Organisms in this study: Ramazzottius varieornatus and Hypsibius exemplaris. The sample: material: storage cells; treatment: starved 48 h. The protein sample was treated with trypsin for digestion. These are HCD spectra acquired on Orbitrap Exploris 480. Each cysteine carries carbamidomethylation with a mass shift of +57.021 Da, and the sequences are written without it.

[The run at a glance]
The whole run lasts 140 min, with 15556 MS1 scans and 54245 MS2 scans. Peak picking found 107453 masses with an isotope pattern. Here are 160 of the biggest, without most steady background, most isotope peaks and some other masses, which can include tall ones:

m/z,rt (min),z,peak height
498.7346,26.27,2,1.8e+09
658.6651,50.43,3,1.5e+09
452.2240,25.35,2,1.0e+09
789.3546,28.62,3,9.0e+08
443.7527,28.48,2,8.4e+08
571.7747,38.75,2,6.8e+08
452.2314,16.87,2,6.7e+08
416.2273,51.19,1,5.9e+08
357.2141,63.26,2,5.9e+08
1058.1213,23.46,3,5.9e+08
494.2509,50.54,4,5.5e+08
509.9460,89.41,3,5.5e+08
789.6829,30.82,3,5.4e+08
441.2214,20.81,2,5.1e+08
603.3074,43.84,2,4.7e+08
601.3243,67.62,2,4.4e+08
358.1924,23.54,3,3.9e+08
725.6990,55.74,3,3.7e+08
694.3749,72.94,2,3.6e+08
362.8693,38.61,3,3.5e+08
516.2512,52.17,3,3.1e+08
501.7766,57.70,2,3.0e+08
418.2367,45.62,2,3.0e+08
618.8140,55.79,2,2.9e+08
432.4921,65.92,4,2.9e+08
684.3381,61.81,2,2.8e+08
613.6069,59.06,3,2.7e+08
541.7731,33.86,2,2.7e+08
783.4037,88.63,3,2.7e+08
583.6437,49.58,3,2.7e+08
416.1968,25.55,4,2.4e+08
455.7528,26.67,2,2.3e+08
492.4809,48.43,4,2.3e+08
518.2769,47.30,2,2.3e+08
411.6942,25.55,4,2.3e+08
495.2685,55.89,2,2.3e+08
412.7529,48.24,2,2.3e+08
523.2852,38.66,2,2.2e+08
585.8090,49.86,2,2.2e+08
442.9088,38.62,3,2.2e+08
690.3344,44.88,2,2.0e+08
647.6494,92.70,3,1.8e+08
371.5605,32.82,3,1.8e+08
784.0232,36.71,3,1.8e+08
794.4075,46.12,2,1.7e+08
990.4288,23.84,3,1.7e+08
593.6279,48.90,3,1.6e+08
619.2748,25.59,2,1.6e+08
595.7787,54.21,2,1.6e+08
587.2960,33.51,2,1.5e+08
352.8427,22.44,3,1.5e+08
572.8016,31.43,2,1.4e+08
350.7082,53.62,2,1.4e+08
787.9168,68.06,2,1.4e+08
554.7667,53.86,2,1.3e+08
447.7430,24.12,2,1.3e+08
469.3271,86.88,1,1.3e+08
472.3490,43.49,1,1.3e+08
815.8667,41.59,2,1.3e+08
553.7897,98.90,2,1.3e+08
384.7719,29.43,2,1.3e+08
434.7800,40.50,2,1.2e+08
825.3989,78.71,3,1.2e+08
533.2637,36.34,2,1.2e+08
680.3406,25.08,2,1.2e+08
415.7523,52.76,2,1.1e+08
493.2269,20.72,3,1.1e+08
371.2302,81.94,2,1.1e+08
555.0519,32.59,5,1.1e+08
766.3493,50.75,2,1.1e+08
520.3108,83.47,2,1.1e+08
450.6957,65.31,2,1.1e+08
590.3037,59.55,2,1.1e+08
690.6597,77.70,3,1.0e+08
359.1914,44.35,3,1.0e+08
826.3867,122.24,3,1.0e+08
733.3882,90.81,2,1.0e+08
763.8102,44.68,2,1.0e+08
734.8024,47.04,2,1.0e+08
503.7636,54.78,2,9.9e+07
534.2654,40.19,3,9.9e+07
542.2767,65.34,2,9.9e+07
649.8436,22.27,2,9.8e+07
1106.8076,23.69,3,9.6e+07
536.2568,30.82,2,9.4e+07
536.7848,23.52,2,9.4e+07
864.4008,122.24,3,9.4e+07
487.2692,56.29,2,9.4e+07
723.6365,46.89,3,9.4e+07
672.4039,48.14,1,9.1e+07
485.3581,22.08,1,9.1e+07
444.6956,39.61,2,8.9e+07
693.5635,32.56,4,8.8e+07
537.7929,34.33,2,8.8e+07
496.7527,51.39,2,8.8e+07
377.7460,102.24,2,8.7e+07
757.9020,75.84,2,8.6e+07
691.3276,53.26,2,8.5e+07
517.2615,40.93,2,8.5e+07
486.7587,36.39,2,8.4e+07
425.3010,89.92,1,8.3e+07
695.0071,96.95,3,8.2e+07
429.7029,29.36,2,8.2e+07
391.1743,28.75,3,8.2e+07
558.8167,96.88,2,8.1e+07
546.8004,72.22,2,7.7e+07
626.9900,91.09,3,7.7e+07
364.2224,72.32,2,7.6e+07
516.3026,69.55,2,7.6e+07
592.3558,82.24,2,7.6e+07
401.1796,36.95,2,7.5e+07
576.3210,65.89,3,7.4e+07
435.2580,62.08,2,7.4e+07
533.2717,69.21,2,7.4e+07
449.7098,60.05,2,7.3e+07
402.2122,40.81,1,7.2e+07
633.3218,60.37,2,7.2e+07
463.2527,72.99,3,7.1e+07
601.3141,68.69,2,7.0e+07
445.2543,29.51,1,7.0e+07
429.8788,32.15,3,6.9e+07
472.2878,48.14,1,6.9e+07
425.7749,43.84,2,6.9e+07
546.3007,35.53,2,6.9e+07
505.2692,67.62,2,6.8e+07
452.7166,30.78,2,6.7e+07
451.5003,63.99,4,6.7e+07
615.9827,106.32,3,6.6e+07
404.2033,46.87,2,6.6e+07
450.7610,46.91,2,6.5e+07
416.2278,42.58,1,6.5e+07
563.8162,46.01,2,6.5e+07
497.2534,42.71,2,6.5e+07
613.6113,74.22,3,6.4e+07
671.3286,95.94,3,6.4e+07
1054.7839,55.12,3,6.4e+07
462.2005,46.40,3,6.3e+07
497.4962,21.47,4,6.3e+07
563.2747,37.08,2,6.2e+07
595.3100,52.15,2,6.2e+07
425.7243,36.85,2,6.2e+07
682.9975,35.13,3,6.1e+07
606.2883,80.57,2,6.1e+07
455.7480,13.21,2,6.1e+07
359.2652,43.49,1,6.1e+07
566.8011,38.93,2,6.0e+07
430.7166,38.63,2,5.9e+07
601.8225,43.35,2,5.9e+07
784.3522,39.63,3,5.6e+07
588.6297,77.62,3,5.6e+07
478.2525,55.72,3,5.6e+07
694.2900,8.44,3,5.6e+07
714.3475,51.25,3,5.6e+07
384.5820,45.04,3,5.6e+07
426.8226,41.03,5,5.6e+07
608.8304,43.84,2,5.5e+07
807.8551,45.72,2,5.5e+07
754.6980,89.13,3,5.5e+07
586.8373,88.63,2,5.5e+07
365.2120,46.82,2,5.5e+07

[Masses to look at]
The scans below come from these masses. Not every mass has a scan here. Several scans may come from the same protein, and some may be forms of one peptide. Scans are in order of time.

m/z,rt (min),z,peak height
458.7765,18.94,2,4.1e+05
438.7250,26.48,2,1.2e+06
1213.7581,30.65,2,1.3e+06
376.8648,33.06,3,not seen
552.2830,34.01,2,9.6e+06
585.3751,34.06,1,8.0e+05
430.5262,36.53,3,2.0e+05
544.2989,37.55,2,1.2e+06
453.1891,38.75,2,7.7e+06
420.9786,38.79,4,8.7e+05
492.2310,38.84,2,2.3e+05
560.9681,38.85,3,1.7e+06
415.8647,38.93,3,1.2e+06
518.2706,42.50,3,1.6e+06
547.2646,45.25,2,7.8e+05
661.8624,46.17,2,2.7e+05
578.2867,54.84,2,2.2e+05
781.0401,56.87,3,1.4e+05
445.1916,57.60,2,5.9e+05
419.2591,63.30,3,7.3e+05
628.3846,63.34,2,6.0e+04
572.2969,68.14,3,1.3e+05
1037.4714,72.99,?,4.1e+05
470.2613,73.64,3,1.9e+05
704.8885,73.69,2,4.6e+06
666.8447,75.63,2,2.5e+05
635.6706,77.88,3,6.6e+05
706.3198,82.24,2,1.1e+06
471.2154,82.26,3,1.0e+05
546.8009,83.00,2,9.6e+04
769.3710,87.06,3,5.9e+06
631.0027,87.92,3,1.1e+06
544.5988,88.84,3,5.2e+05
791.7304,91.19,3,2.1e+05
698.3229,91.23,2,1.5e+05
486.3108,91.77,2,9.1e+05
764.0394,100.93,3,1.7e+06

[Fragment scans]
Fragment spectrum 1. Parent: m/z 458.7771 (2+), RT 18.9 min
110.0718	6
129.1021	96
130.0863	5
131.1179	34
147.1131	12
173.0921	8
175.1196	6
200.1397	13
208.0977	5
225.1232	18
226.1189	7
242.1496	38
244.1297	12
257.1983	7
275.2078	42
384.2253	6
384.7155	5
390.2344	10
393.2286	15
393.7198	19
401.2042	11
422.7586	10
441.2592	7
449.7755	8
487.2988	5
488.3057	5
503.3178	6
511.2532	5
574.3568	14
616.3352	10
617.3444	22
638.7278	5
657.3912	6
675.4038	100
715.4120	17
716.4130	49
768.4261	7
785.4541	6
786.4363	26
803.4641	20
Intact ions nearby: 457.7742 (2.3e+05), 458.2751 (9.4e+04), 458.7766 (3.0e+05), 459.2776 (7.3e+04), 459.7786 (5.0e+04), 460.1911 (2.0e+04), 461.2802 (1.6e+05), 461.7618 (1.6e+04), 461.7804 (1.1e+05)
Assigned peaks:
ion	m/z
y1	147.1131
y2	275.2078
y3	390.2344
y4	503.3178
y5	574.3568
y6	675.4038
y7	803.4641
b2	242.1496
y1-H2O	129.1021
y1-NH3	130.0863
y2-H2O	257.1983
y6-H2O	657.3912
y7-H2O	785.4541
y7-NH3	786.4363
y7-H2O²⁺	393.2286
y7-NH3²⁺	393.7198
b2-NH3	225.1232
p-H2O²⁺	449.7755
internal-TA	173.0921
internal-DK	244.1297
internal-TALD	401.2042
Putative peptide: IQTALDKK
Conf.: 99%

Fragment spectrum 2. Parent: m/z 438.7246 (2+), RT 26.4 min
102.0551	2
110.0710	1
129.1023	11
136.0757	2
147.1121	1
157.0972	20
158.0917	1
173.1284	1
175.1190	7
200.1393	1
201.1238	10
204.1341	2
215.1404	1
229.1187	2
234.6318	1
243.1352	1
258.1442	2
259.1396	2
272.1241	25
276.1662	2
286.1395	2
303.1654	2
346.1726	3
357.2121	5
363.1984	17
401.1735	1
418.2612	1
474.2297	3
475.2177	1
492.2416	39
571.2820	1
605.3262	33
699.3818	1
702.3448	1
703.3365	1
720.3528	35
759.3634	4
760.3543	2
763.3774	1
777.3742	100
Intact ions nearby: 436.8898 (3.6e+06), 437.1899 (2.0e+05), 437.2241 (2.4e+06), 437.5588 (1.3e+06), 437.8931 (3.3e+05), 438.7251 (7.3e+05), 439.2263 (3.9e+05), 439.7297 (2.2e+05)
Assigned peaks:
ion	m/z
y1	175.1190
y2	276.1662
y3	363.1984
y4	492.2416
y5	605.3262
y5²⁺	303.1654
y6	720.3528
y7	777.3742
b2	157.0972
b3	272.1241
y1-NH3	158.0917
y2-NH3	259.1396
y3-NH3	346.1726
y4-H2O	474.2297
y4-NH3	475.2177
y6-H2O	702.3448
y7-H2O	759.3634
y7-NH3	760.3543
a2	129.1023
internal-DI-CO	201.1238
internal-IE-CO	215.1404
internal-DI	229.1187
internal-IE	243.1352
internal-GDI	286.1395
imm E	102.0551
Putative peptide: VGDIESTR
Conf.: 99%

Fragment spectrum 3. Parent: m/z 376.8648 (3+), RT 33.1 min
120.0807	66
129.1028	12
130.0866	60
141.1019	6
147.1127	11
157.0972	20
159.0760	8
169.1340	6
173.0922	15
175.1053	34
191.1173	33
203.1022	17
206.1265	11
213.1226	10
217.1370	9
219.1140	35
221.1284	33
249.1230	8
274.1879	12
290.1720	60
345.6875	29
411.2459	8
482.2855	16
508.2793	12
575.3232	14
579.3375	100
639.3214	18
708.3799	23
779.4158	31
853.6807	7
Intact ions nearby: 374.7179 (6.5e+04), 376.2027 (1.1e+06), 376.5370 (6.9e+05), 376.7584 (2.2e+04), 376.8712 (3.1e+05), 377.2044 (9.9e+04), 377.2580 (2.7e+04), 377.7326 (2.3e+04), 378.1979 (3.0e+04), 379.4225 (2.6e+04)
Assigned peaks:
ion	m/z
y2	274.1879
y3	411.2459
y3²⁺	206.1265
y4	482.2855
y5	579.3375
y5²⁺	290.1720
y6	708.3799
y7	779.4158
b2	203.1022
y6-H2O²⁺	345.6875
a2	175.1053
internal-FA-CO	191.1173
internal-FA	219.1140
internal-TF-CO	221.1284
internal-TF	249.1230
imm F	120.0807
Putative peptide: TTFAEPAHVR
Conf.: 99%

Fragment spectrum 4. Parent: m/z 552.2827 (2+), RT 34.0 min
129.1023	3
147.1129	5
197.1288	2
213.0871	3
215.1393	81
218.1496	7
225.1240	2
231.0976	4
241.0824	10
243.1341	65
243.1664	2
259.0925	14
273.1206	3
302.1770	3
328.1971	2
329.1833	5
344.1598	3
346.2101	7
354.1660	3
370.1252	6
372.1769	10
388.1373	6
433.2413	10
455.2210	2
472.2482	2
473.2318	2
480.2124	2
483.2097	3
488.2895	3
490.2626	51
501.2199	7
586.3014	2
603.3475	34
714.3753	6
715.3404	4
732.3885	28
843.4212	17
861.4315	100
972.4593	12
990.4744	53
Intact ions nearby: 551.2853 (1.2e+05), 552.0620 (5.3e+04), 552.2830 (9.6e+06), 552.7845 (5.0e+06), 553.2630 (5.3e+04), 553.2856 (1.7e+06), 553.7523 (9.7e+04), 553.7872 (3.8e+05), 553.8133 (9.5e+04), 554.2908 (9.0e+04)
Assigned peaks:
ion	m/z
y1	147.1129
y2	218.1496
y3	346.2101
y4	433.2413
y5	490.2626
y6	603.3475
y6²⁺	302.1770
y7	732.3885
y8	861.4315
y9	990.4744
b2	243.1341
b3	372.1769
b4	501.2199
y1-H2O	129.1023
y3-H2O	328.1971
y3-NH3	329.1833
y5-H2O	472.2482
y5-NH3	473.2318
y7-H2O	714.3753
y8-H2O	843.4212
y9-H2O	972.4593
b2-H2O	225.1240
b3-H2O	354.1660
b4-H2O	483.2097
a2	215.1393
internal-EE-CO	231.0976
internal-EE-H2O	241.0824
internal-EE	259.0925
internal-GSQ	273.1206
internal-GSQA	344.1598
internal-EEE-H2O	370.1252
internal-EEE	388.1373
Putative peptide: IEEELGSQAK
Conf.: 99%

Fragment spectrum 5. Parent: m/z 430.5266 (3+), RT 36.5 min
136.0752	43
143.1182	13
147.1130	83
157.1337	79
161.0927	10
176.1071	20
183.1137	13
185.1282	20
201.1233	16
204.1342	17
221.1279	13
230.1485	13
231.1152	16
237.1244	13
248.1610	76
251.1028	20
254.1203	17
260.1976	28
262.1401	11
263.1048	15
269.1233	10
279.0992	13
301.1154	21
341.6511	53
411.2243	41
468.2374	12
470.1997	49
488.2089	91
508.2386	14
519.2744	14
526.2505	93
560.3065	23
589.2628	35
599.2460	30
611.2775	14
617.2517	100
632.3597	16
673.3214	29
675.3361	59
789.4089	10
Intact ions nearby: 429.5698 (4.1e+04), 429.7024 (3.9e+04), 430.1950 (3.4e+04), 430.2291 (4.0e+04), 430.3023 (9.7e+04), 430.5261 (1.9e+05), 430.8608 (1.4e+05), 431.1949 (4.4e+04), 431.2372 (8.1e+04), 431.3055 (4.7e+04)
Assigned peaks:
ion	m/z
y1	147.1130
y2	248.1610
y3	411.2243
y4	526.2505
y5	673.3214
b4	488.2089
b5	617.2517
y2-H2O	230.1485
y4-H2O	508.2386
b2-NH3	269.1233
b4-H2O	470.1997
b5-H2O	599.2460
a5	589.2628
internal-DY-CO	251.1028
internal-FD	263.1048
internal-DY	279.0992
imm Y	136.0752
Putative peptide: ERSDEFDYTK
Conf.: 99%

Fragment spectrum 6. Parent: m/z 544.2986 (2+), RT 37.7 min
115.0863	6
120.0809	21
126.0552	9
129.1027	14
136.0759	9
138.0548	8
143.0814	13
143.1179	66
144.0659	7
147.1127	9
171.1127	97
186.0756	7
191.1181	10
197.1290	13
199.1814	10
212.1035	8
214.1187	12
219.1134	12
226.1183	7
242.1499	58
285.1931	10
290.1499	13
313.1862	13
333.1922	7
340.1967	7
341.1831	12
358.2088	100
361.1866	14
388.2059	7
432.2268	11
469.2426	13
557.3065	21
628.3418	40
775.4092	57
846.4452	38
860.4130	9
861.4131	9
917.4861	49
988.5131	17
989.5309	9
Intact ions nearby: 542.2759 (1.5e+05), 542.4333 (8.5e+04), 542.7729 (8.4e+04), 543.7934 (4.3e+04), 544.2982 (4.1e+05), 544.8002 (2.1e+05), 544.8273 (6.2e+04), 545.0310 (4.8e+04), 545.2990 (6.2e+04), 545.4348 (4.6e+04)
Assigned peaks:
ion	m/z
y1	147.1127
y3	358.2088
y5	557.3065
y6	628.3418
y7	775.4092
y7²⁺	388.2059
y8	846.4452
y9	917.4861
y10	988.5131
b2	171.1127
b3	242.1499
b4	313.1862
y1-H2O	129.1027
y3-H2O	340.1967
y3-NH3	341.1831
y4-NH3	469.2426
a2	143.1179
a4	285.1931
internal-AA-CO	115.0863
internal-AA	143.0814
internal-AF-CO	191.1181
internal-PN	212.1035
internal-AAA	214.1187
internal-AF	219.1134
internal-QP	226.1183
internal-AAF	290.1499
internal-AAAF	361.1866
imm F	120.0809
Putative peptide: VAAAFAAQPNK
Conf.: 99%

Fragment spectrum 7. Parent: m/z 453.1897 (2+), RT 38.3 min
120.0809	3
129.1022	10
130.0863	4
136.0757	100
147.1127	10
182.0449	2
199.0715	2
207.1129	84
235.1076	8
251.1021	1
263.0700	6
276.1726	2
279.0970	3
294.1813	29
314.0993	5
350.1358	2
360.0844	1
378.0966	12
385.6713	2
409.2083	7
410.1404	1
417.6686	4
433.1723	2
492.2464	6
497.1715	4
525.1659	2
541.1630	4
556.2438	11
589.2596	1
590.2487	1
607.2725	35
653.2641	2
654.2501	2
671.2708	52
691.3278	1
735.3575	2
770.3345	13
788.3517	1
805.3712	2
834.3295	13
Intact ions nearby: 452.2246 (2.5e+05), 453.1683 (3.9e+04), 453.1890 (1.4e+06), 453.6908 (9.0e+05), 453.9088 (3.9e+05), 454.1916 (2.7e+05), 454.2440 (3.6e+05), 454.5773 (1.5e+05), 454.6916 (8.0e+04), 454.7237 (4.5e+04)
Assigned peaks:
ion	m/z
y1	147.1127
y2	294.1813
y3	409.2083
y4	556.2438
y5	671.2708
y6	834.3295
y6²⁺	417.6686
b2	235.1076
b3	350.1358
b4	497.1715
y1-H2O	129.1022
y1-NH3	130.0863
y2-H2O	276.1726
y4-CH4SO	492.2464
y5-CH4SO	607.2725
y5-H2O	653.2641
y5-NH3	654.2501
y6-CH4SO	770.3345
y6-CH4SO²⁺	385.6713
b4-CH4SO	433.1723
a2	207.1129
internal-YD-CO	251.1021
internal-DM(ox)	263.0700
internal-YD	279.0970
internal-DM(ox)D	378.0966
internal-M(ox)DF	410.1404
internal-DM(ox)DF	525.1659
internal-YDM(ox)D	541.1630
imm F	120.0809
imm Y	136.0757
Putative peptide: AYDM(ox)DFK
Conf.: 99%

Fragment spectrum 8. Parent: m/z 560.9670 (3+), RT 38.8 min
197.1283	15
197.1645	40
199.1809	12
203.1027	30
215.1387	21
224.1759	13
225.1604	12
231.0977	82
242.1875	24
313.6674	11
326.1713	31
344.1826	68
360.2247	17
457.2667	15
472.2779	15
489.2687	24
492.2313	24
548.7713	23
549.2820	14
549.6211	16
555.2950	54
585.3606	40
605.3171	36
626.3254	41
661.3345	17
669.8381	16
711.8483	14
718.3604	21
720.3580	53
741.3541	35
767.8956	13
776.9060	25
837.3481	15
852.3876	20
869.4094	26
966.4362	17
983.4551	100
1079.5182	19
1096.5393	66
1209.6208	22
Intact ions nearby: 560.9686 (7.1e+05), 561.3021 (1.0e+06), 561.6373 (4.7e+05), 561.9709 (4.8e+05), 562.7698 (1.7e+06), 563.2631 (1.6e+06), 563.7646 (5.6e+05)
Assigned peaks:
ion	m/z
y3	360.2247
y4	489.2687
y5	626.3254
y5²⁺	313.6674
y6	741.3541
y7	869.4094
y8	983.4551
y8²⁺	492.2313
y9	1096.5393
y9²⁺	548.7713
y10	1209.6208
y10²⁺	605.3171
y11²⁺	669.8381
y12²⁺	720.3580
y13²⁺	776.9060
b2	242.1875
b4	472.2779
b5	585.3606
b11²⁺	661.3345
b12²⁺	718.3604
b13²⁺	767.8956
y7-NH3	852.3876
y8-NH3	966.4362
y9-NH3	1079.5182
y12-NH3²⁺	711.8483
b2-H2O	224.1759
b2-NH3	225.1604
p-NH3³⁺	555.2950
internal-LT-H2O	197.1283
internal-TE-CO	203.1027
internal-LT	215.1387
internal-TE	231.0977
internal-LTE-H2O	326.1713
internal-LTE	344.1826
internal-LTEI	457.2667
Putative peptide: KLTEIINQDHENVK
Conf.: 99%

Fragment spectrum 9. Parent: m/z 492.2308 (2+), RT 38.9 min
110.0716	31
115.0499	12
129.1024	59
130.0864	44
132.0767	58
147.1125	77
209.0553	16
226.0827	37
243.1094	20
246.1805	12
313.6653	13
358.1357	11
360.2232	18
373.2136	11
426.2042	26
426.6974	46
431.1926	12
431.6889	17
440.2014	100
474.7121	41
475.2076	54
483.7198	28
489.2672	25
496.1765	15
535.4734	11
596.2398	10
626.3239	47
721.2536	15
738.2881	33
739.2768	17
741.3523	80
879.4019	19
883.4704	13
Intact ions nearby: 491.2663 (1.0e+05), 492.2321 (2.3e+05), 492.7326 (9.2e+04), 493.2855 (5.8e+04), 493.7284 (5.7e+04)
Compared with scan 8, the neutral mass is about 697.43 Da lighter. The two peak together, so the shorter may have broken off the longer in the ion source. Recurring here: scan 8's y3, y4, y5, y5²⁺ and y6.
Assigned peaks:
ion	m/z
y1	147.1125
y2	246.1805
y3	360.2232
y4	489.2672
y5	626.3239
y5²⁺	313.6653
y6	741.3523
b2	243.1094
b3	358.1357
b6	738.2881
y1-H2O	129.1024
y1-NH3	130.0864
y7-H2O²⁺	426.2042
y7-NH3²⁺	426.6974
b2-NH3	226.0827
b6-NH3	721.2536
p-NH3²⁺	483.7198
internal-DHEN	496.1765
imm H	110.0716
Putative peptide: NQDHENVK
Conf.: 99%

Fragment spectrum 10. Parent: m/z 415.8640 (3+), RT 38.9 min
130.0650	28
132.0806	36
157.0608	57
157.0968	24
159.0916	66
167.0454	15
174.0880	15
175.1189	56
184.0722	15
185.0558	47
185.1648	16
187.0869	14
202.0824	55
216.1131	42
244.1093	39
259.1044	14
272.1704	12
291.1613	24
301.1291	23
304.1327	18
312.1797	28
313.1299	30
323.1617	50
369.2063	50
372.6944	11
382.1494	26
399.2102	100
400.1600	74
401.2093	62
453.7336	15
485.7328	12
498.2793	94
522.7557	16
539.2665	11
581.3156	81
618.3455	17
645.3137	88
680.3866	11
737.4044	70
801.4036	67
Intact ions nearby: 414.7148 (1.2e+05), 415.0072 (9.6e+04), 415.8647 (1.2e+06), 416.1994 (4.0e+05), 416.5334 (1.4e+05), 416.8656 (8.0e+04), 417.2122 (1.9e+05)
Assigned peaks:
ion	m/z
y1	175.1189
y2	312.1797
y3	399.2102
y4	498.2793
y5	645.3137
y5²⁺	323.1617
y6²⁺	372.6944
y7	801.4036
y7²⁺	401.2093
y9²⁺	522.7557
b2	202.0824
b3	259.1044
y5-CH4SO	581.3156
y5-CH4SO²⁺	291.1613
y6-CH4SO	680.3866
y7-CH4SO	737.4044
y7-CH4SO²⁺	369.2063
y8-NH3²⁺	485.7328
b2-H2O	184.0722
b2-NH3	185.0558
a2	174.0880
internal-GV	157.0968
internal-GW-CO	216.1131
internal-GW	244.1093
internal-GWG	301.1291
internal-GVM(ox)	304.1327
imm W	159.0916
Putative peptide: SNGWGVM(ox)VSHR
Conf.: 99%

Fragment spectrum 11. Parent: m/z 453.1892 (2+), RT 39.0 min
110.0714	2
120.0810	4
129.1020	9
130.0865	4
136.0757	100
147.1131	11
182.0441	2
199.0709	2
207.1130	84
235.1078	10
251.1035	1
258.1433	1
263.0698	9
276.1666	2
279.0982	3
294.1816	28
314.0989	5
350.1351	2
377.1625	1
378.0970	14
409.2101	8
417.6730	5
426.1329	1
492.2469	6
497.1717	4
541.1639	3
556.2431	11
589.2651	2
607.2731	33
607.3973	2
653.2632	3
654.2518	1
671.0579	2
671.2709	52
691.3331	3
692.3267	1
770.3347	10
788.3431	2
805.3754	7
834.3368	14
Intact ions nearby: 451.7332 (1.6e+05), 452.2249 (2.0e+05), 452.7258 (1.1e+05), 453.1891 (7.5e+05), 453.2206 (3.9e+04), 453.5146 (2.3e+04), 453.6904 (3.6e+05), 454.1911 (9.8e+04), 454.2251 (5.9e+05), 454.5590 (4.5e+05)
The same precursor as scan 7. Recurring here: scan 7's b4, y1, y2, y3, y4, y5, y6 and y6²⁺.
Assigned peaks:
ion	m/z
y1	147.1131
y2	294.1816
y3	409.2101
y4	556.2431
y5	671.2709
y6	834.3368
y6²⁺	417.6730
b2	235.1078
b3	350.1351
b4	497.1717
y1-H2O	129.1020
y1-NH3	130.0865
y4-CH4SO	492.2469
y5-CH4SO	607.2731
y5-H2O	653.2632
y5-NH3	654.2518
y6-CH4SO	770.3347
a2	207.1130
internal-YD-CO	251.1035
internal-DM(ox)	263.0698
internal-YD	279.0982
internal-DM(ox)D	378.0970
internal-YDM(ox)	426.1329
internal-YDM(ox)D	541.1639
imm F	120.0810
imm Y	136.0757
Putative peptide: AYDM(ox)DFK
Conf.: 99%

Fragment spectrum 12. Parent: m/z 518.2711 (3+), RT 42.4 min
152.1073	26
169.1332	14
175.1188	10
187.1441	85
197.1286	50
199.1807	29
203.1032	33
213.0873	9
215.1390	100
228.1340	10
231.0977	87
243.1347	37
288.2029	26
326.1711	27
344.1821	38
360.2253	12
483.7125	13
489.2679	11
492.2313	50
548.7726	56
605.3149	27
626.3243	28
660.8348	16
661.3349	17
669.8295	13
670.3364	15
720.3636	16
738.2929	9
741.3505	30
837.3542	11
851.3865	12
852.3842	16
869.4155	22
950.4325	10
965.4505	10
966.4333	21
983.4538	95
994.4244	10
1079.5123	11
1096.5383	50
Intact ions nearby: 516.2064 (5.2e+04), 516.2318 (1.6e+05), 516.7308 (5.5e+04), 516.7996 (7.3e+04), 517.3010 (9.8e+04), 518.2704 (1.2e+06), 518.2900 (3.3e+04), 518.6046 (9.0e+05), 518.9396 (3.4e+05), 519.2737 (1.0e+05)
Compared with scan 8, this peptide measures about 128.09 Da lighter. The peaks in common include that scan's y7, y8, y8²⁺, y9, y9²⁺, y10²⁺, y11²⁺ and y12²⁺. Moved by the same mass: that scan's b4 to 344.1821 (b3 here).
Assigned peaks:
ion	m/z
y3	360.2253
y4	489.2679
y5	626.3243
y6	741.3505
y7	869.4155
y8	983.4538
y8²⁺	492.2313
y9	1096.5383
y9²⁺	548.7726
y10²⁺	605.3149
y11²⁺	669.8295
y12²⁺	720.3636
b2	215.1390
b3	344.1821
y7-NH3	852.3842
y8-H2O	965.4505
y8-NH3	966.4333
y8-NH3²⁺	483.7125
y9-NH3	1079.5123
y11-H2O²⁺	660.8348
b2-H2O	197.1286
b3-H2O	326.1711
a2	187.1441
internal-TE-CO	203.1032
internal-TE-H2O	213.0873
internal-IN	228.1340
internal-TE	231.0977
internal-EI	243.1347
y11-H2O²⁺+i	661.3349
y11²⁺+i	670.3364
Putative peptide: LTEIINQDHENVK
Conf.: 99%

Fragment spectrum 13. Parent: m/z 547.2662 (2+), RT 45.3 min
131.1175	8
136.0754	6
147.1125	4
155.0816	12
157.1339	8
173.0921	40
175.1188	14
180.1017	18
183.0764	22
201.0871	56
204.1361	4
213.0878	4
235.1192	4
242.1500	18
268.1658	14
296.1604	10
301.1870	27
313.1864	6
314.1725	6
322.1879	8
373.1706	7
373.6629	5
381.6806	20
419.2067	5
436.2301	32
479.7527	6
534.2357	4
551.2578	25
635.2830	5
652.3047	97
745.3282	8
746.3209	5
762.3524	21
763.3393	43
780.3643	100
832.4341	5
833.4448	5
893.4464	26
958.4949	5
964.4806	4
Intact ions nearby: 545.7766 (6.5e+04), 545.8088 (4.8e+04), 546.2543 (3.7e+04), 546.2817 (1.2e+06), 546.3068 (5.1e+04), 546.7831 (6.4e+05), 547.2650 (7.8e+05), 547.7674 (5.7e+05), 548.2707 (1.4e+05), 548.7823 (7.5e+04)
Assigned peaks:
ion	m/z
y1	175.1188
y2	322.1879
y3	436.2301
y4	551.2578
y5	652.3047
y6	780.3643
y7	893.4464
y8	964.4806
b2	201.0871
b3	314.1725
y3-NH3	419.2067
y4-NH3	534.2357
y5-NH3	635.2830
y6-H2O	762.3524
y6-NH3	763.3393
y6-H2O²⁺	381.6806
b2-H2O	183.0764
b3-H2O	296.1604
a2	173.0921
internal-IQ	242.1500
internal-AIQ	313.1864
Putative peptide: EAIQTDNFR
Conf.: 99%

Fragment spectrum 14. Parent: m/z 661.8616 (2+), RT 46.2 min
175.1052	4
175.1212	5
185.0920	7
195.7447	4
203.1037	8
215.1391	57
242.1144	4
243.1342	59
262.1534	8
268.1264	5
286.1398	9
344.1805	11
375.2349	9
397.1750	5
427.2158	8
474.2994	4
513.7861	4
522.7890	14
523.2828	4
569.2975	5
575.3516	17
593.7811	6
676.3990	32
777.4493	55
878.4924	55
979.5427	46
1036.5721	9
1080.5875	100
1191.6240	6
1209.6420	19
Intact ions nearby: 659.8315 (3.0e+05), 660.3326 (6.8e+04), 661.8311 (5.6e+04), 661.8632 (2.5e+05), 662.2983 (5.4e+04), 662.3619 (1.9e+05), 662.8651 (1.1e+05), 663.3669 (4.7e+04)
Assigned peaks:
ion	m/z
y1	175.1212
y2	262.1534
y3	375.2349
y4	474.2994
y5	575.3516
y6	676.3990
y7	777.4493
y8	878.4924
y9	979.5427
y10	1080.5875
y11	1209.6420
b2	243.1342
b3	344.1805
y11-H2O	1191.6240
b4-H2O	427.2158
a2	215.1391
internal-TT-H2O	185.0920
internal-TT	203.1037
Putative peptide: IETTTTTTVISR
Conf.: 99%

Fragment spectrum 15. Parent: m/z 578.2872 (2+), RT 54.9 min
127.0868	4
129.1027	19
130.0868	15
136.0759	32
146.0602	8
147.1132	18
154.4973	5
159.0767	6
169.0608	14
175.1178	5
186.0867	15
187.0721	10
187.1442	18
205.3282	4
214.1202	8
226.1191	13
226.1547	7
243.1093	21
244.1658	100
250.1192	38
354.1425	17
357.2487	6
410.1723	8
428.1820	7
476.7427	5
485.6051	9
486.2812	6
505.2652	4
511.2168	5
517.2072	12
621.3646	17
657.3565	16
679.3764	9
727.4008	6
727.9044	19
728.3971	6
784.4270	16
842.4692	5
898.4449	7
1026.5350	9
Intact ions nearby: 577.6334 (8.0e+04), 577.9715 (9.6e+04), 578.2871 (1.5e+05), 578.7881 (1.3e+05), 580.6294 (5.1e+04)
Assigned peaks:
ion	m/z
y1	147.1132
y2	244.1658
y3	357.2487
y5	621.3646
y6	784.4270
y9	1026.5350
b2	187.0721
y1-H2O	129.1027
y1-NH3	130.0868
y2-H2O	226.1547
y8-NH3²⁺	476.7427
b2-H2O	169.0608
b4-H2O	354.1425
b5-H2O	517.2072
a2	159.0767
internal-GQ	186.0867
internal-GGQ	243.1093
internal-YYT-H2O	410.1723
internal-YYT	428.1820
imm Y	136.0759
Putative peptide: EGGQYYTIPK
Conf.: 98%

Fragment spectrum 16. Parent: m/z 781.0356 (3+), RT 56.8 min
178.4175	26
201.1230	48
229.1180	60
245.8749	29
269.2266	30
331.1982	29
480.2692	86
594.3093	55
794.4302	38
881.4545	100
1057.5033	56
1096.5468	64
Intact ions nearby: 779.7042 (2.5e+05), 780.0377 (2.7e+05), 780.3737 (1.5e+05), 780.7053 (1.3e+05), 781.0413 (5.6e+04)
Assigned peaks:
ion	m/z
y4	480.2692
y5	594.3093
y7	794.4302
y8	881.4545
y10	1096.5468
b2	229.1180
a2	201.1230
Putative peptide: IDSDENETVELSQSTVNPHAR
Conf.: 90%

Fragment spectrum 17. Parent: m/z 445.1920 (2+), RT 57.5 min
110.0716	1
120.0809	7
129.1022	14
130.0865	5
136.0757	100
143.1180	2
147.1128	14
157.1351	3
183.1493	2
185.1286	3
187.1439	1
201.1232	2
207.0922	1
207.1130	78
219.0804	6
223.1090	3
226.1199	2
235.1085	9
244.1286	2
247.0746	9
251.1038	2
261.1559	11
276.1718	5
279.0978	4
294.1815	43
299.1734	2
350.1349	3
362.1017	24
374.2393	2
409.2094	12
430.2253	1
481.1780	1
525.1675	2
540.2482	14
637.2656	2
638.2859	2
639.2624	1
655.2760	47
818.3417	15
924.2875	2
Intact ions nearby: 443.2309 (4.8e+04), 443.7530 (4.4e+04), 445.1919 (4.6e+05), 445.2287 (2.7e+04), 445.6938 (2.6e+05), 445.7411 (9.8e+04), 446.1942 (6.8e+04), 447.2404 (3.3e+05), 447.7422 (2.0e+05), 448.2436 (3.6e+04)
Relative to scan 11, the neutral mass is about 15.99 Da lighter. The peaks in common include that scan's b2, b3, y1, y2 and y3. Moved by the same mass: scan 11's b4 to 481.1780, y4 to 540.2482, y5 to 655.2760, y6 to 818.3417.
Assigned peaks:
ion	m/z
y1	147.1128
y2	294.1815
y3	409.2094
y4	540.2482
y5	655.2760
y6	818.3417
b2	235.1085
b3	350.1349
b4	481.1780
y1-H2O	129.1022
y1-NH3	130.0865
y2-H2O	276.1718
y5-H2O	637.2656
a2	207.1130
internal-DM-CO	219.0804
internal-DM	247.0746
internal-YD-CO	251.1038
internal-YD	279.0978
internal-DMD	362.1017
internal-YDMD	525.1675
imm F	120.0809
imm Y	136.0757
Putative peptide: AYDMDFK
Conf.: 99%

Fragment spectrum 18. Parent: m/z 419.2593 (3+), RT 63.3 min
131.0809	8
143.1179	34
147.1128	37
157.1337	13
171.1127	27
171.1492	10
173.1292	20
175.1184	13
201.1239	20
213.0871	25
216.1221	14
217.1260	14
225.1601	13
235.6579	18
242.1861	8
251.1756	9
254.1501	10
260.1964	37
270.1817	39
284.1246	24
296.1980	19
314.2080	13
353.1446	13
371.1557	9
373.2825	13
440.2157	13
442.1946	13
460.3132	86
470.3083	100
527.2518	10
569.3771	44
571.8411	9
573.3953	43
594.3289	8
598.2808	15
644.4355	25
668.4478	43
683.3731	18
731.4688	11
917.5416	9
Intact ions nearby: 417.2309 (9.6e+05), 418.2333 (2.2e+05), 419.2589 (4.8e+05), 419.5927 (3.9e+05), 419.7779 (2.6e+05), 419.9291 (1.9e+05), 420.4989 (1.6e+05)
Assigned peaks:
ion	m/z
y1	147.1128
y2	260.1964
y3	373.2825
y4	460.3132
y5	573.3953
y6	644.4355
y7	731.4688
y9	917.5416
y11²⁺	571.8411
b2	242.1861
b7	683.3731
y6-NH3²⁺	314.2080
b2-NH3	225.1601
b5-H2O²⁺	254.1501
b6-H2O	594.3289
internal-PDA	284.1246
internal-PDAS	371.1557
internal-PDASA	442.1946
Putative peptide: IKPDASAISLIK
Conf.: 99%

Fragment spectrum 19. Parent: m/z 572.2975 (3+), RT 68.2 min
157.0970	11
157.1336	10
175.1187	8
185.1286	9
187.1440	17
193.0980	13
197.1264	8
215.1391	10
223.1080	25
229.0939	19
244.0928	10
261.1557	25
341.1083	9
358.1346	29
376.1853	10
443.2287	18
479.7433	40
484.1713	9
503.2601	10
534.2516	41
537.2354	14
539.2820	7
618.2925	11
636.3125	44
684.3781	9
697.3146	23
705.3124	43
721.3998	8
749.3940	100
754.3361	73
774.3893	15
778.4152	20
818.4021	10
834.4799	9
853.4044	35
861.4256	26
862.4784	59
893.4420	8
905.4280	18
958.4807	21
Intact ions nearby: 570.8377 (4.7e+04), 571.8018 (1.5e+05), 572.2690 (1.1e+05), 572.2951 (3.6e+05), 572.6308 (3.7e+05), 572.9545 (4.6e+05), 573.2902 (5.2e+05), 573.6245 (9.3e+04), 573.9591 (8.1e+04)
Assigned peaks:
ion	m/z
y2	261.1557
y3	376.1853
y5	534.2516
y6	697.3146
y7	754.3361
y8	853.4044
b6	636.3125
b7	749.3940
b8	862.4784
a7	721.3998
a8	834.4799
internal-GV	157.0970
Putative peptide: NLDHGVLIVGYGTDNK
Conf.: 99%
Apparently also in the isolation window: QISNLQQSISDAEQR/3 at m/z 572.96, with y1 175.1187, y4 503.2601, y6 705.3124, y7 818.4021, y8 905.4280

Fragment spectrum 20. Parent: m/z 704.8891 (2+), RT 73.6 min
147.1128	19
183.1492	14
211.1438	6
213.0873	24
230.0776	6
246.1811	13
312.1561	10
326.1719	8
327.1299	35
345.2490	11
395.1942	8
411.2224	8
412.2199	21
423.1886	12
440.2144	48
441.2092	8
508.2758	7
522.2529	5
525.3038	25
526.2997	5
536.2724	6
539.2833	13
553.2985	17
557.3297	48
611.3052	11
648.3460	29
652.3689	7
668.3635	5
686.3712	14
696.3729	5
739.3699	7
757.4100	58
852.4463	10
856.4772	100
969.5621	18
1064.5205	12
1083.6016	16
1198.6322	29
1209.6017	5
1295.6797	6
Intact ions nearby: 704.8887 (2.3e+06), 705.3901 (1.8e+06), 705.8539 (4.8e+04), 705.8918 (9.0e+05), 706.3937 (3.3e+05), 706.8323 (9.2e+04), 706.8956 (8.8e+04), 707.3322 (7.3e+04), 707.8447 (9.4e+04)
Assigned peaks:
ion	m/z
y1	147.1128
y2	246.1811
y3	345.2490
y5	557.3297
y6	686.3712
y7	757.4100
y8	856.4772
y9	969.5621
y10	1083.6016
y11	1198.6322
y12	1295.6797
y12²⁺	648.3460
b2	211.1438
b3	326.1719
b4	440.2144
b5	553.2985
b6	652.3689
b8	852.4463
b10	1064.5205
y6-H2O	668.3635
b4-NH3	423.1886
b5-NH3	536.2724
a2	183.1492
a4	412.2199
a5	525.3038
p-NH3²⁺	696.3729
internal-PD	213.0873
internal-DN	230.0776
internal-PDV	312.1561
internal-PDN	327.1299
internal-PDVV	411.2224
internal-PDNIV	539.2833
Putative peptide: LPDNIVAEPDVVK
Conf.: 99%

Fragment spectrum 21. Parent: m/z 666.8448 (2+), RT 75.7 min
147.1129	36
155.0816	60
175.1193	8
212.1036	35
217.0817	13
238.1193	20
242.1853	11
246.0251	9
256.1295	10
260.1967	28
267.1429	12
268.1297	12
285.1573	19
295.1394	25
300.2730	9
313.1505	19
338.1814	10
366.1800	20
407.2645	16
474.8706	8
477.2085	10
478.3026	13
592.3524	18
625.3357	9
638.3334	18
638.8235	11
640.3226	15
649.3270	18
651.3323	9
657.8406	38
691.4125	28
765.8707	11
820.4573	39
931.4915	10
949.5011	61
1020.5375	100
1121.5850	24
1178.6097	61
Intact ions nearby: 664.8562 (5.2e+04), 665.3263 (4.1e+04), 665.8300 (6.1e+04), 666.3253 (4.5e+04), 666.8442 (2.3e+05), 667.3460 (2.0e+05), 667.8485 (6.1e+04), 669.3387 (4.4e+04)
Assigned peaks:
ion	m/z
y1	147.1129
y2	260.1967
y3	407.2645
y4	478.3026
y6	691.4125
y7	820.4573
y8	949.5011
y9	1020.5375
y10	1121.5850
y11	1178.6097
y12²⁺	638.3334
b2	155.0816
b3	212.1036
b4	313.1505
y2-H2O	242.1853
y8-H2O	931.4915
b4-H2O	295.1394
b5-H2O	366.1800
a4	285.1573
p-H2O²⁺	657.8406
internal-PGT-H2O	238.1193
internal-PGT	256.1295
Putative peptide: GPGTAEEVNAFLK
Conf.: 99%

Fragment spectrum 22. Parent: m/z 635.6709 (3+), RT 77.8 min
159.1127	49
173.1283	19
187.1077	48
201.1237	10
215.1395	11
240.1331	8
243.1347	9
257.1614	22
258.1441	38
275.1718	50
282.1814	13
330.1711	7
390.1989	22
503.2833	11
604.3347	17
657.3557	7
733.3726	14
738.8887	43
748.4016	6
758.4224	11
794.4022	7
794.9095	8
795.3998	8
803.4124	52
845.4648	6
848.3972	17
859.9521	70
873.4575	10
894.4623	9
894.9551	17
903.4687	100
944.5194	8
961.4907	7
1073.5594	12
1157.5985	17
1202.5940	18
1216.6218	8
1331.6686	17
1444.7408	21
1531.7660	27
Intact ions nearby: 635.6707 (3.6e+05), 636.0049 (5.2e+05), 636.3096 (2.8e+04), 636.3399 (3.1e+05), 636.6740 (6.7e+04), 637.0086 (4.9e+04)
Assigned peaks:
ion	m/z
y2	275.1718
y3	390.1989
y4	503.2833
y5	604.3347
y6	733.3726
y7	848.3972
y8	961.4907
y10	1157.5985
y11²⁺	657.3557
y12²⁺	738.8887
y13²⁺	803.4124
y14²⁺	859.9521
y15²⁺	903.4687
b2	187.1077
b6	748.4016
b8	944.5194
y2-H2O	257.1614
y2-NH3	258.1441
y13-H2O²⁺	794.4022
y15-H2O²⁺	894.4623
y15-NH3²⁺	894.9551
b3-H2O	282.1814
a2	159.1127
internal-SL-CO	173.1283
internal-SL	201.1237
internal-TL	215.1395
internal-LE	243.1347
y13-H2O²⁺+i	794.9095
Putative peptide: VSLEYRPVIDETLDQK
Conf.: 99%

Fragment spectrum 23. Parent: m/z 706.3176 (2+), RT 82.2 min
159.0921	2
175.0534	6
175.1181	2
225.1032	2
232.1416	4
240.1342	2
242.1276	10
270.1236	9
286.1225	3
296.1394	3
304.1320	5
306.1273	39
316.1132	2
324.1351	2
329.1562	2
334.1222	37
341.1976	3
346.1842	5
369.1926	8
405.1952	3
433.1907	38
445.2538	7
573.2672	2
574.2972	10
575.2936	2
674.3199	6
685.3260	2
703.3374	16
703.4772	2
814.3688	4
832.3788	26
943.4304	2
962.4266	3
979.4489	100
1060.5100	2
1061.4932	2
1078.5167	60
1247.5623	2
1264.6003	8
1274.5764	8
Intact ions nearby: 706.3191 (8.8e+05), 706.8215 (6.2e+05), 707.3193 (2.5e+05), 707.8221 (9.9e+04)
Assigned peaks:
ion	m/z
y1	175.1181
y2	232.1416
y3	346.1842
y4	445.2538
y5	574.2972
y6	703.3374
y7	832.3788
y8	979.4489
y9	1078.5167
y10	1264.6003
b2	334.1222
b3	433.1907
y3-NH3	329.1562
y6-H2O	685.3260
y7-H2O	814.3688
y8-NH3	962.4266
y9-H2O	1060.5100
y9-NH3	1061.4932
y10-NH3	1247.5623
b2-CH4SO	270.1236
b2-H2O	316.1132
b3-CH4SO	369.1926
a2	306.1273
a3	405.1952
p-CH4SO²⁺	674.3199
imm W	159.0921
Putative peptide: M(ox)WVFEEEVNGR
Conf.: 99%

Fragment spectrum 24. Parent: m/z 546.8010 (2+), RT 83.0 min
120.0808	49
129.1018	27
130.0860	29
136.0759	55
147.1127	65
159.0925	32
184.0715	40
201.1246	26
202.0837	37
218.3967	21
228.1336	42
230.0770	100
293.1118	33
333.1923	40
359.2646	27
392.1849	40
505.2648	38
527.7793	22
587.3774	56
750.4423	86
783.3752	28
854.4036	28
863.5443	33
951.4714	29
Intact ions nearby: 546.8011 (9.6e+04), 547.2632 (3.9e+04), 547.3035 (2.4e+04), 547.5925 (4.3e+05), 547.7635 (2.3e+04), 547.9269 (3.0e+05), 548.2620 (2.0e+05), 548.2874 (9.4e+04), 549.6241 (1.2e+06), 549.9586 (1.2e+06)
Assigned peaks:
ion	m/z
y1	147.1127
y3	359.2646
y5	587.3774
y6	750.4423
b2	230.0770
y1-H2O	129.1018
y1-NH3	130.0860
a2	202.0837
internal-YE	293.1118
internal-LYEV	505.2648
imm Y	136.0759
Putative peptide: NDLYEVLVK
Conf.: 90%

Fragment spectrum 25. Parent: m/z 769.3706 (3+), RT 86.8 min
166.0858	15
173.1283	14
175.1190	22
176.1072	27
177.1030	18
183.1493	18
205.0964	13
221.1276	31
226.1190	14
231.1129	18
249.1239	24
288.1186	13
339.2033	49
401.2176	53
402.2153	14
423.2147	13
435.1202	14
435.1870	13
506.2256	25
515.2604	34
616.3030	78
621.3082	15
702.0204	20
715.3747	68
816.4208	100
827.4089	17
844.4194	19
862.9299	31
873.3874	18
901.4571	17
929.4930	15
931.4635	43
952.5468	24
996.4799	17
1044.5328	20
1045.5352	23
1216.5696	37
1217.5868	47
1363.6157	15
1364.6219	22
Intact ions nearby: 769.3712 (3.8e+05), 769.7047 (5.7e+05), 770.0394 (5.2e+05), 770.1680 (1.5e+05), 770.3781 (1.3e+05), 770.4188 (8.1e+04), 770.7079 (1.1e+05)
Assigned peaks:
ion	m/z
y1	175.1190
y3	401.2176
y4	515.2604
y5	616.3030
y6	715.3747
y7	816.4208
y8	929.4930
y9	1044.5328
y11	1216.5696
y12	1363.6157
b2	249.1239
b4	435.1870
b5	506.2256
b8	844.4194
b2-H2O	231.1129
a2	221.1276
internal-TAD	288.1186
internal-PIQ	339.2033
internal-M(ox)GDD	435.1202
y9+i	1045.5352
y12+i	1364.6219
Putative peptide: FTADAPIQVM(ox)GDDLTVTNPER
Conf.: 99%

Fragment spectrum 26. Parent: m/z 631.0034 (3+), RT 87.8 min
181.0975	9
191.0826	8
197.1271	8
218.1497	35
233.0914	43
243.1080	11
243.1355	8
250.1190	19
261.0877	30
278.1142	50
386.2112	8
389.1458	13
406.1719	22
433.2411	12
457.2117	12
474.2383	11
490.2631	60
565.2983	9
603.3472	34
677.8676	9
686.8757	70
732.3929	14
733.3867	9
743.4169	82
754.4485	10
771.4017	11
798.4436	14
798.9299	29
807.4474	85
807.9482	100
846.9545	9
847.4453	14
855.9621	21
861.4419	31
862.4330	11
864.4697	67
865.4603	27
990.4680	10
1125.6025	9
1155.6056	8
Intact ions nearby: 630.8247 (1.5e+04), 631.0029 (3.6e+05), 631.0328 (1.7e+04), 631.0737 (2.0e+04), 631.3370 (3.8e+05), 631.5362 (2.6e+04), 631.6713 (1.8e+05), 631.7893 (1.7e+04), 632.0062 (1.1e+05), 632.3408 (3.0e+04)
Relative to scan 4, this peptide measures about 787.44 Da heavier. Shared peaks include scan 4's y2, y4, y5, y6, y7 and y9.
Assigned peaks:
ion	m/z
y2	218.1497
y4	433.2411
y5	490.2631
y6	603.3472
y7	732.3929
y9	990.4680
y12²⁺	686.8757
y13²⁺	743.4169
y14²⁺	807.4474
y15²⁺	864.4697
b2	278.1142
b3	406.1719
y12-H2O²⁺	677.8676
y14-H2O²⁺	798.4436
y14-NH3²⁺	798.9299
y15-NH3²⁺	855.9621
b2-NH3	261.0877
b3-NH3	389.1458
b6-NH3²⁺	386.2112
a2	250.1190
internal-NQ	243.1080
internal-IE	243.1355
y14²⁺+i	807.9482
Putative peptide: YNQLLRIEEELGSQAK
Conf.: 99%

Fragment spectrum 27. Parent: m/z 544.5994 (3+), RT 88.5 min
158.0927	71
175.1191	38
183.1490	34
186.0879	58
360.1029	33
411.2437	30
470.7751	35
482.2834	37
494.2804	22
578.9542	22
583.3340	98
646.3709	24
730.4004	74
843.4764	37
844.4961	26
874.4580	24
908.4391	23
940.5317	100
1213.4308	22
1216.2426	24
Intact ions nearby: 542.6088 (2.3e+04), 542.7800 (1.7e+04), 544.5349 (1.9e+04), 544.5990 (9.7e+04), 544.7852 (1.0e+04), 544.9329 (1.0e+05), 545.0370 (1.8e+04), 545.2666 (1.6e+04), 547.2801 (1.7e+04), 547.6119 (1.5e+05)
Assigned peaks:
ion	m/z
y1	175.1191
y3	411.2437
y4	482.2834
y5	583.3340
y6	730.4004
y7	843.4764
y8	940.5317
y8²⁺	470.7751
b2	186.0879
a2	158.0927
internal-EDD	360.1029
Putative peptide: NAEDDFPLFTAVHR
Conf.: 99%

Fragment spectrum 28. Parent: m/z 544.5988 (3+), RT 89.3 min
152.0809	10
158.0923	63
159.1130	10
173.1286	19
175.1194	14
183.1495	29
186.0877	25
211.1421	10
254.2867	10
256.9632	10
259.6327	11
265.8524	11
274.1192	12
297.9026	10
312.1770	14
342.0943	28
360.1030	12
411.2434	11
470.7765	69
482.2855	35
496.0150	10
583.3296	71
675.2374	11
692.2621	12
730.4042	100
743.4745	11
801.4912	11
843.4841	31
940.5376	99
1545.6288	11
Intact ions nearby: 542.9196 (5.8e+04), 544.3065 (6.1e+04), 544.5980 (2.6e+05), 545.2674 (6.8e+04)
Same precursor as scan 27. The peaks in common include scan 27's y1, y3, y4, y5, y6, y7, y8 and y8²⁺.
Assigned peaks:
ion	m/z
y1	175.1194
y2	312.1770
y3	411.2434
y4	482.2855
y5	583.3296
y6	730.4042
y7	843.4841
y8	940.5376
y8²⁺	470.7765
b2	186.0877
b6	692.2621
b6-NH3	675.2374
a2	158.0923
internal-EDD-H2O	342.0943
internal-EDD	360.1030
Putative peptide: NAEDDFPLFTAVHR
Conf.: 99%

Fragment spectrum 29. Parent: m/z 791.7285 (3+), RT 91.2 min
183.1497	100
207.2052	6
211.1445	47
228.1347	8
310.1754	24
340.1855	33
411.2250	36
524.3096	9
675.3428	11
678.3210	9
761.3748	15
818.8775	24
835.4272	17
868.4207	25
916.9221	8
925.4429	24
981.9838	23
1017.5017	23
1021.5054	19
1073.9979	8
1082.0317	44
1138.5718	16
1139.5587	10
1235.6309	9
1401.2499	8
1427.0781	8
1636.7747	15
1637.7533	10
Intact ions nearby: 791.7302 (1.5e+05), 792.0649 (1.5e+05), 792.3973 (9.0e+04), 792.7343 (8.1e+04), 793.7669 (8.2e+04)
Assigned peaks:
ion	m/z
y2	310.1754
y7	835.4272
y9	1138.5718
y10	1235.6309
y11²⁺	675.3428
y13²⁺	761.3748
y14	1636.7747
y14²⁺	818.8775
y15²⁺	868.4207
y16²⁺	925.4429
y17²⁺	981.9838
y18²⁺	1017.5017
y19²⁺	1082.0317
b2	211.1445
b3	340.1855
b4	411.2250
b5	524.3096
y16-NH3²⁺	916.9221
a2	183.1497
internal-LN	228.1347
Putative peptide: PIEALNVDGDNPFRPEGELYK
Conf.: 99%

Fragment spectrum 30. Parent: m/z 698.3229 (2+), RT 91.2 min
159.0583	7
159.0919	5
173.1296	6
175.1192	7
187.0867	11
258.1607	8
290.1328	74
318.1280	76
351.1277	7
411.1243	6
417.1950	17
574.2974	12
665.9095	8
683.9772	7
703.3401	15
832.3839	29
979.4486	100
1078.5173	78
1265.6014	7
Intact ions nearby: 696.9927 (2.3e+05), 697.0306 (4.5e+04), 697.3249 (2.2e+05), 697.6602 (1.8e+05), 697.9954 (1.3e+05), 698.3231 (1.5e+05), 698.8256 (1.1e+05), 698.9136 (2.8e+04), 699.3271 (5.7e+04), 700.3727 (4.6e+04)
Relative to scan 23, this peptide measures about 15.99 Da lighter. Shared peaks include that scan's y1, y5, y6, y7, y8 and y9. Shifted by that mass: scan 23's b2 to 318.1280, b3 to 417.1950.
Assigned peaks:
ion	m/z
y1	175.1192
y5	574.2974
y6	703.3401
y7	832.3839
y8	979.4486
y9	1078.5173
b2	318.1280
b3	417.1950
a2	290.1328
imm W	159.0919
Putative peptide: MWVFEEEVNGR
Conf.: 99%

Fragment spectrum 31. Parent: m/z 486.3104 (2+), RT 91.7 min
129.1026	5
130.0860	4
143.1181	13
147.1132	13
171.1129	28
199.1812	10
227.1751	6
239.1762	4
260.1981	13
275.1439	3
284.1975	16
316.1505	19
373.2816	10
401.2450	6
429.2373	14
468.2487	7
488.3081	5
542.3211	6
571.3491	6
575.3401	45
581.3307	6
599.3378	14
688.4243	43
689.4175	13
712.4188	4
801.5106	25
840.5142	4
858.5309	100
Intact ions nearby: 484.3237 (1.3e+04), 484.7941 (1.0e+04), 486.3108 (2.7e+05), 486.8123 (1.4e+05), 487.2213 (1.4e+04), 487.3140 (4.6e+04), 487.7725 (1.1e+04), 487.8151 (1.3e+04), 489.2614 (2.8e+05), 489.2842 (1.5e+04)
Assigned peaks:
ion	m/z
y1	147.1132
y2	260.1981
y3	373.2816
y4	488.3081
y5	575.3401
y6	688.4243
y7	801.5106
y8	858.5309
b2	171.1129
b3	284.1975
b6	599.3378
b7	712.4188
y1-H2O	129.1026
y1-NH3	130.0860
y8-H2O	840.5142
b6-H2O	581.3307
a2	143.1181
a6	571.3491
internal-LI-CO	199.1812
internal-LI	227.1751
internal-ISD	316.1505
internal-LISD	429.2373
Putative peptide: IGLISDIIK
Conf.: 99%

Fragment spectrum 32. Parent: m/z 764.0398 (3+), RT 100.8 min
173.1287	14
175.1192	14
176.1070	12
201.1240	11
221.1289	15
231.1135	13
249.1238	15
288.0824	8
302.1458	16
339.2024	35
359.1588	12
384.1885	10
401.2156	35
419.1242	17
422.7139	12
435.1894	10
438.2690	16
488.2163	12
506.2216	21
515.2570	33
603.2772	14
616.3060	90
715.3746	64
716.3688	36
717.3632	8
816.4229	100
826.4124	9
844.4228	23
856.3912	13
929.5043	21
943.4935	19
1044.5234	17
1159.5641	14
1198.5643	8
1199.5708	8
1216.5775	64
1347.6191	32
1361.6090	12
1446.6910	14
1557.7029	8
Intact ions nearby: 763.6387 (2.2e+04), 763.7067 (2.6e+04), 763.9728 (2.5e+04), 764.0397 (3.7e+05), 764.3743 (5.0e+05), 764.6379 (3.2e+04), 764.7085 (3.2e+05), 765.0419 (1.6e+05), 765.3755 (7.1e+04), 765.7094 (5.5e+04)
Compared with scan 25, the neutral mass is about 15.99 Da lighter. Shared peaks include scan 25's y3, y4, y5, y6, y7, y8, y9 and y11. Shifted by that mass: scan 25's y12 to 1347.6191.
Assigned peaks:
ion	m/z
y1	175.1192
y3	401.2156
y4	515.2570
y5	616.3060
y6	715.3746
y7	816.4229
y8	929.5043
y9	1044.5234
y10	1159.5641
y11	1216.5775
y12	1347.6191
y13	1446.6910
b2	249.1238
b4	435.1894
b5	506.2216
b6	603.2772
b7	716.3688
b8	844.4228
b9	943.4935
b13	1361.6090
y3-NH3	384.1885
y11-H2O	1198.5643
y11-NH3	1199.5708
b2-H2O	231.1135
b3-H2O	302.1458
b5-H2O	488.2163
b8-H2O	826.4124
a2	221.1289
internal-TV-CO	173.1287
internal-TV	201.1240
internal-GDD	288.0824
internal-PIQ	339.2024
internal-TADA	359.1588
internal-MGDD	419.1242
internal-PIQV	438.2690
Putative peptide: FTADAPIQVMGDDLTVTNPER
Conf.: 99%

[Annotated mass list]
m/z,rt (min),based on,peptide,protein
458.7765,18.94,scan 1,IQTALDKK,Enolase (A0A1D1WAD3)
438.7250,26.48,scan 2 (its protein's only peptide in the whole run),VGDIESTR,SAHS5 (A0A1D1UUS6) (rests on one peptide)
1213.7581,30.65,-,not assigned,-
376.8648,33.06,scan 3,TTFAEPAHVR,Uncharacterized protein (A0A1D1W1N7)
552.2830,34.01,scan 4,IEEELGSQAK,Enolase (A0A1D1WAD3)
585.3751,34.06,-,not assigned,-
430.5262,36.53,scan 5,ERSDEFDYTK,"Succinate dehydrogenase [ubiquinone] flavoprotein subunit, mitochondrial (A0A1D1VZ17)"
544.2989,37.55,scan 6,VAAAFAAQPNK,Glycerol-3-phosphate dehydrogenase [NAD(+)] (A0A1D1W2T2)
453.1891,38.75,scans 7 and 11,AYDM(ox)DFK,Enolase (A0A1D1WAD3)
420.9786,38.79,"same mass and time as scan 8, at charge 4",KLTEIINQDHENVK,Glycerol-3-phosphate dehydrogenase [NAD(+)] (A0A1D1W2T2)
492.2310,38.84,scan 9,NQDHENVK,Glycerol-3-phosphate dehydrogenase [NAD(+)] (A0A1D1W2T2)
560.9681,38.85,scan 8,KLTEIINQDHENVK,Glycerol-3-phosphate dehydrogenase [NAD(+)] (A0A1D1W2T2)
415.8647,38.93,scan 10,SNGWGVM(ox)VSHR,Enolase (A0A1D1WAD3)
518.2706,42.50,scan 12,LTEIINQDHENVK,Glycerol-3-phosphate dehydrogenase [NAD(+)] (A0A1D1W2T2)
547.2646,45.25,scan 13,EAIQTDNFR,Glycerol-3-phosphate dehydrogenase [NAD(+)] (A0A1D1W2T2)
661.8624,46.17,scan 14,IETTTTTTVISR,Uncharacterized protein (A0A1D1W1N7)
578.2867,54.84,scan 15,EGGQYYTIPK,Uncharacterized protein (A0A1D1W1N7)
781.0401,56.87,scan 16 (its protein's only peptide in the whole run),IDSDENETVELSQSTVNPHAR,non-specific serine/threonine protein kinase (A0A1D1VYJ0) (rests on one peptide)
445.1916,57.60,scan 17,AYDMDFK,Enolase (A0A1D1WAD3)
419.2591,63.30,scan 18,IKPDASAISLIK,Glycerol-3-phosphate dehydrogenase [NAD(+)] (A0A1D1W2T2)
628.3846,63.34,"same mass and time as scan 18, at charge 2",IKPDASAISLIK,Glycerol-3-phosphate dehydrogenase [NAD(+)] (A0A1D1W2T2)
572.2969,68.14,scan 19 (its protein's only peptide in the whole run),NLDHGVLIVGYGTDNK,Cathepsin F (A0A1D1UZS8) (rests on one peptide)
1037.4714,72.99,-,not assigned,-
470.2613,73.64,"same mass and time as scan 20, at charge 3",LPDNIVAEPDVVK,Glycerol-3-phosphate dehydrogenase [NAD(+)] (A0A1D1W2T2)
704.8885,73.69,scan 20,LPDNIVAEPDVVK,Glycerol-3-phosphate dehydrogenase [NAD(+)] (A0A1D1W2T2)
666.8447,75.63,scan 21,GPGTAEEVNAFLK,Glycerol-3-phosphate dehydrogenase [NAD(+)] (A0A1D1W2T2)
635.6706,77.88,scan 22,VSLEYRPVIDETLDQK,"Succinate dehydrogenase [ubiquinone] flavoprotein subunit, mitochondrial (A0A1D1VZ17)"
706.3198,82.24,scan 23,M(ox)WVFEEEVNGR,Glycerol-3-phosphate dehydrogenase [NAD(+)] (A0A1D1W2T2)
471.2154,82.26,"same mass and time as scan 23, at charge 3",M(ox)WVFEEEVNGR,Glycerol-3-phosphate dehydrogenase [NAD(+)] (A0A1D1W2T2)
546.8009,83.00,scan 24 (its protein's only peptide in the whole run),NDLYEVLVK,Translin-associated protein X (A0A1D1VVQ9) (rests on one peptide)
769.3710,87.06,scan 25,FTADAPIQVM(ox)GDDLTVTNPER,Enolase (A0A1D1WAD3)
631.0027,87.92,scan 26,YNQLLRIEEELGSQAK,Enolase (A0A1D1WAD3)
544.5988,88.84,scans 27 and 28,NAEDDFPLFTAVHR,Glycerol-3-phosphate dehydrogenase [NAD(+)] (A0A1D1W2T2)
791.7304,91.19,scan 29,PIEALNVDGDNPFRPEGELYK,Uncharacterized protein (A0A1D1W1N7)
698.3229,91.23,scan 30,MWVFEEEVNGR,Glycerol-3-phosphate dehydrogenase [NAD(+)] (A0A1D1W2T2)
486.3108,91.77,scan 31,IGLISDIIK,Glycerol-3-phosphate dehydrogenase [NAD(+)] (A0A1D1W2T2)
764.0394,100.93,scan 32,FTADAPIQVMGDDLTVTNPER,Enolase (A0A1D1WAD3)

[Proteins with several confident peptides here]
- Scans 1, 4, 7, 10, 11, 17, 25, 26 and 32: 6 peptides of Enolase (RvY_19000-1, A0A1D1WAD3). These scans cover residues 258-264, 310-338, 365-375 and 410-425 of its 435 residues.
- Scans 3, 14, 15 and 29: 4 peptides of Uncharacterized protein (RvY_16068-1, A0A1D1W1N7). These scans cover residues 18-39, 44-53 and 73-93 of its 238 residues.
- Scans 5 and 22: 2 peptides of Succinate dehydrogenase [ubiquinone] flavoprotein subunit, mitochondrial (RvY_14572, A0A1D1VZ17). These scans cover residues 596-605 and 634-649 of its 661 residues.
- Scans 6, 8, 9, 12, 13, 18, 20, 21, 23, 27, 28, 30 and 31: 11 peptides of Glycerol-3-phosphate dehydrogenase [NAD(+)] (RvY_17629-1, A0A1D1W2T2). These scans cover residues 46-70, 77-89, 117-128, 137-145, 187-195, 282-292, 309-321 and 324-337 of its 367 residues.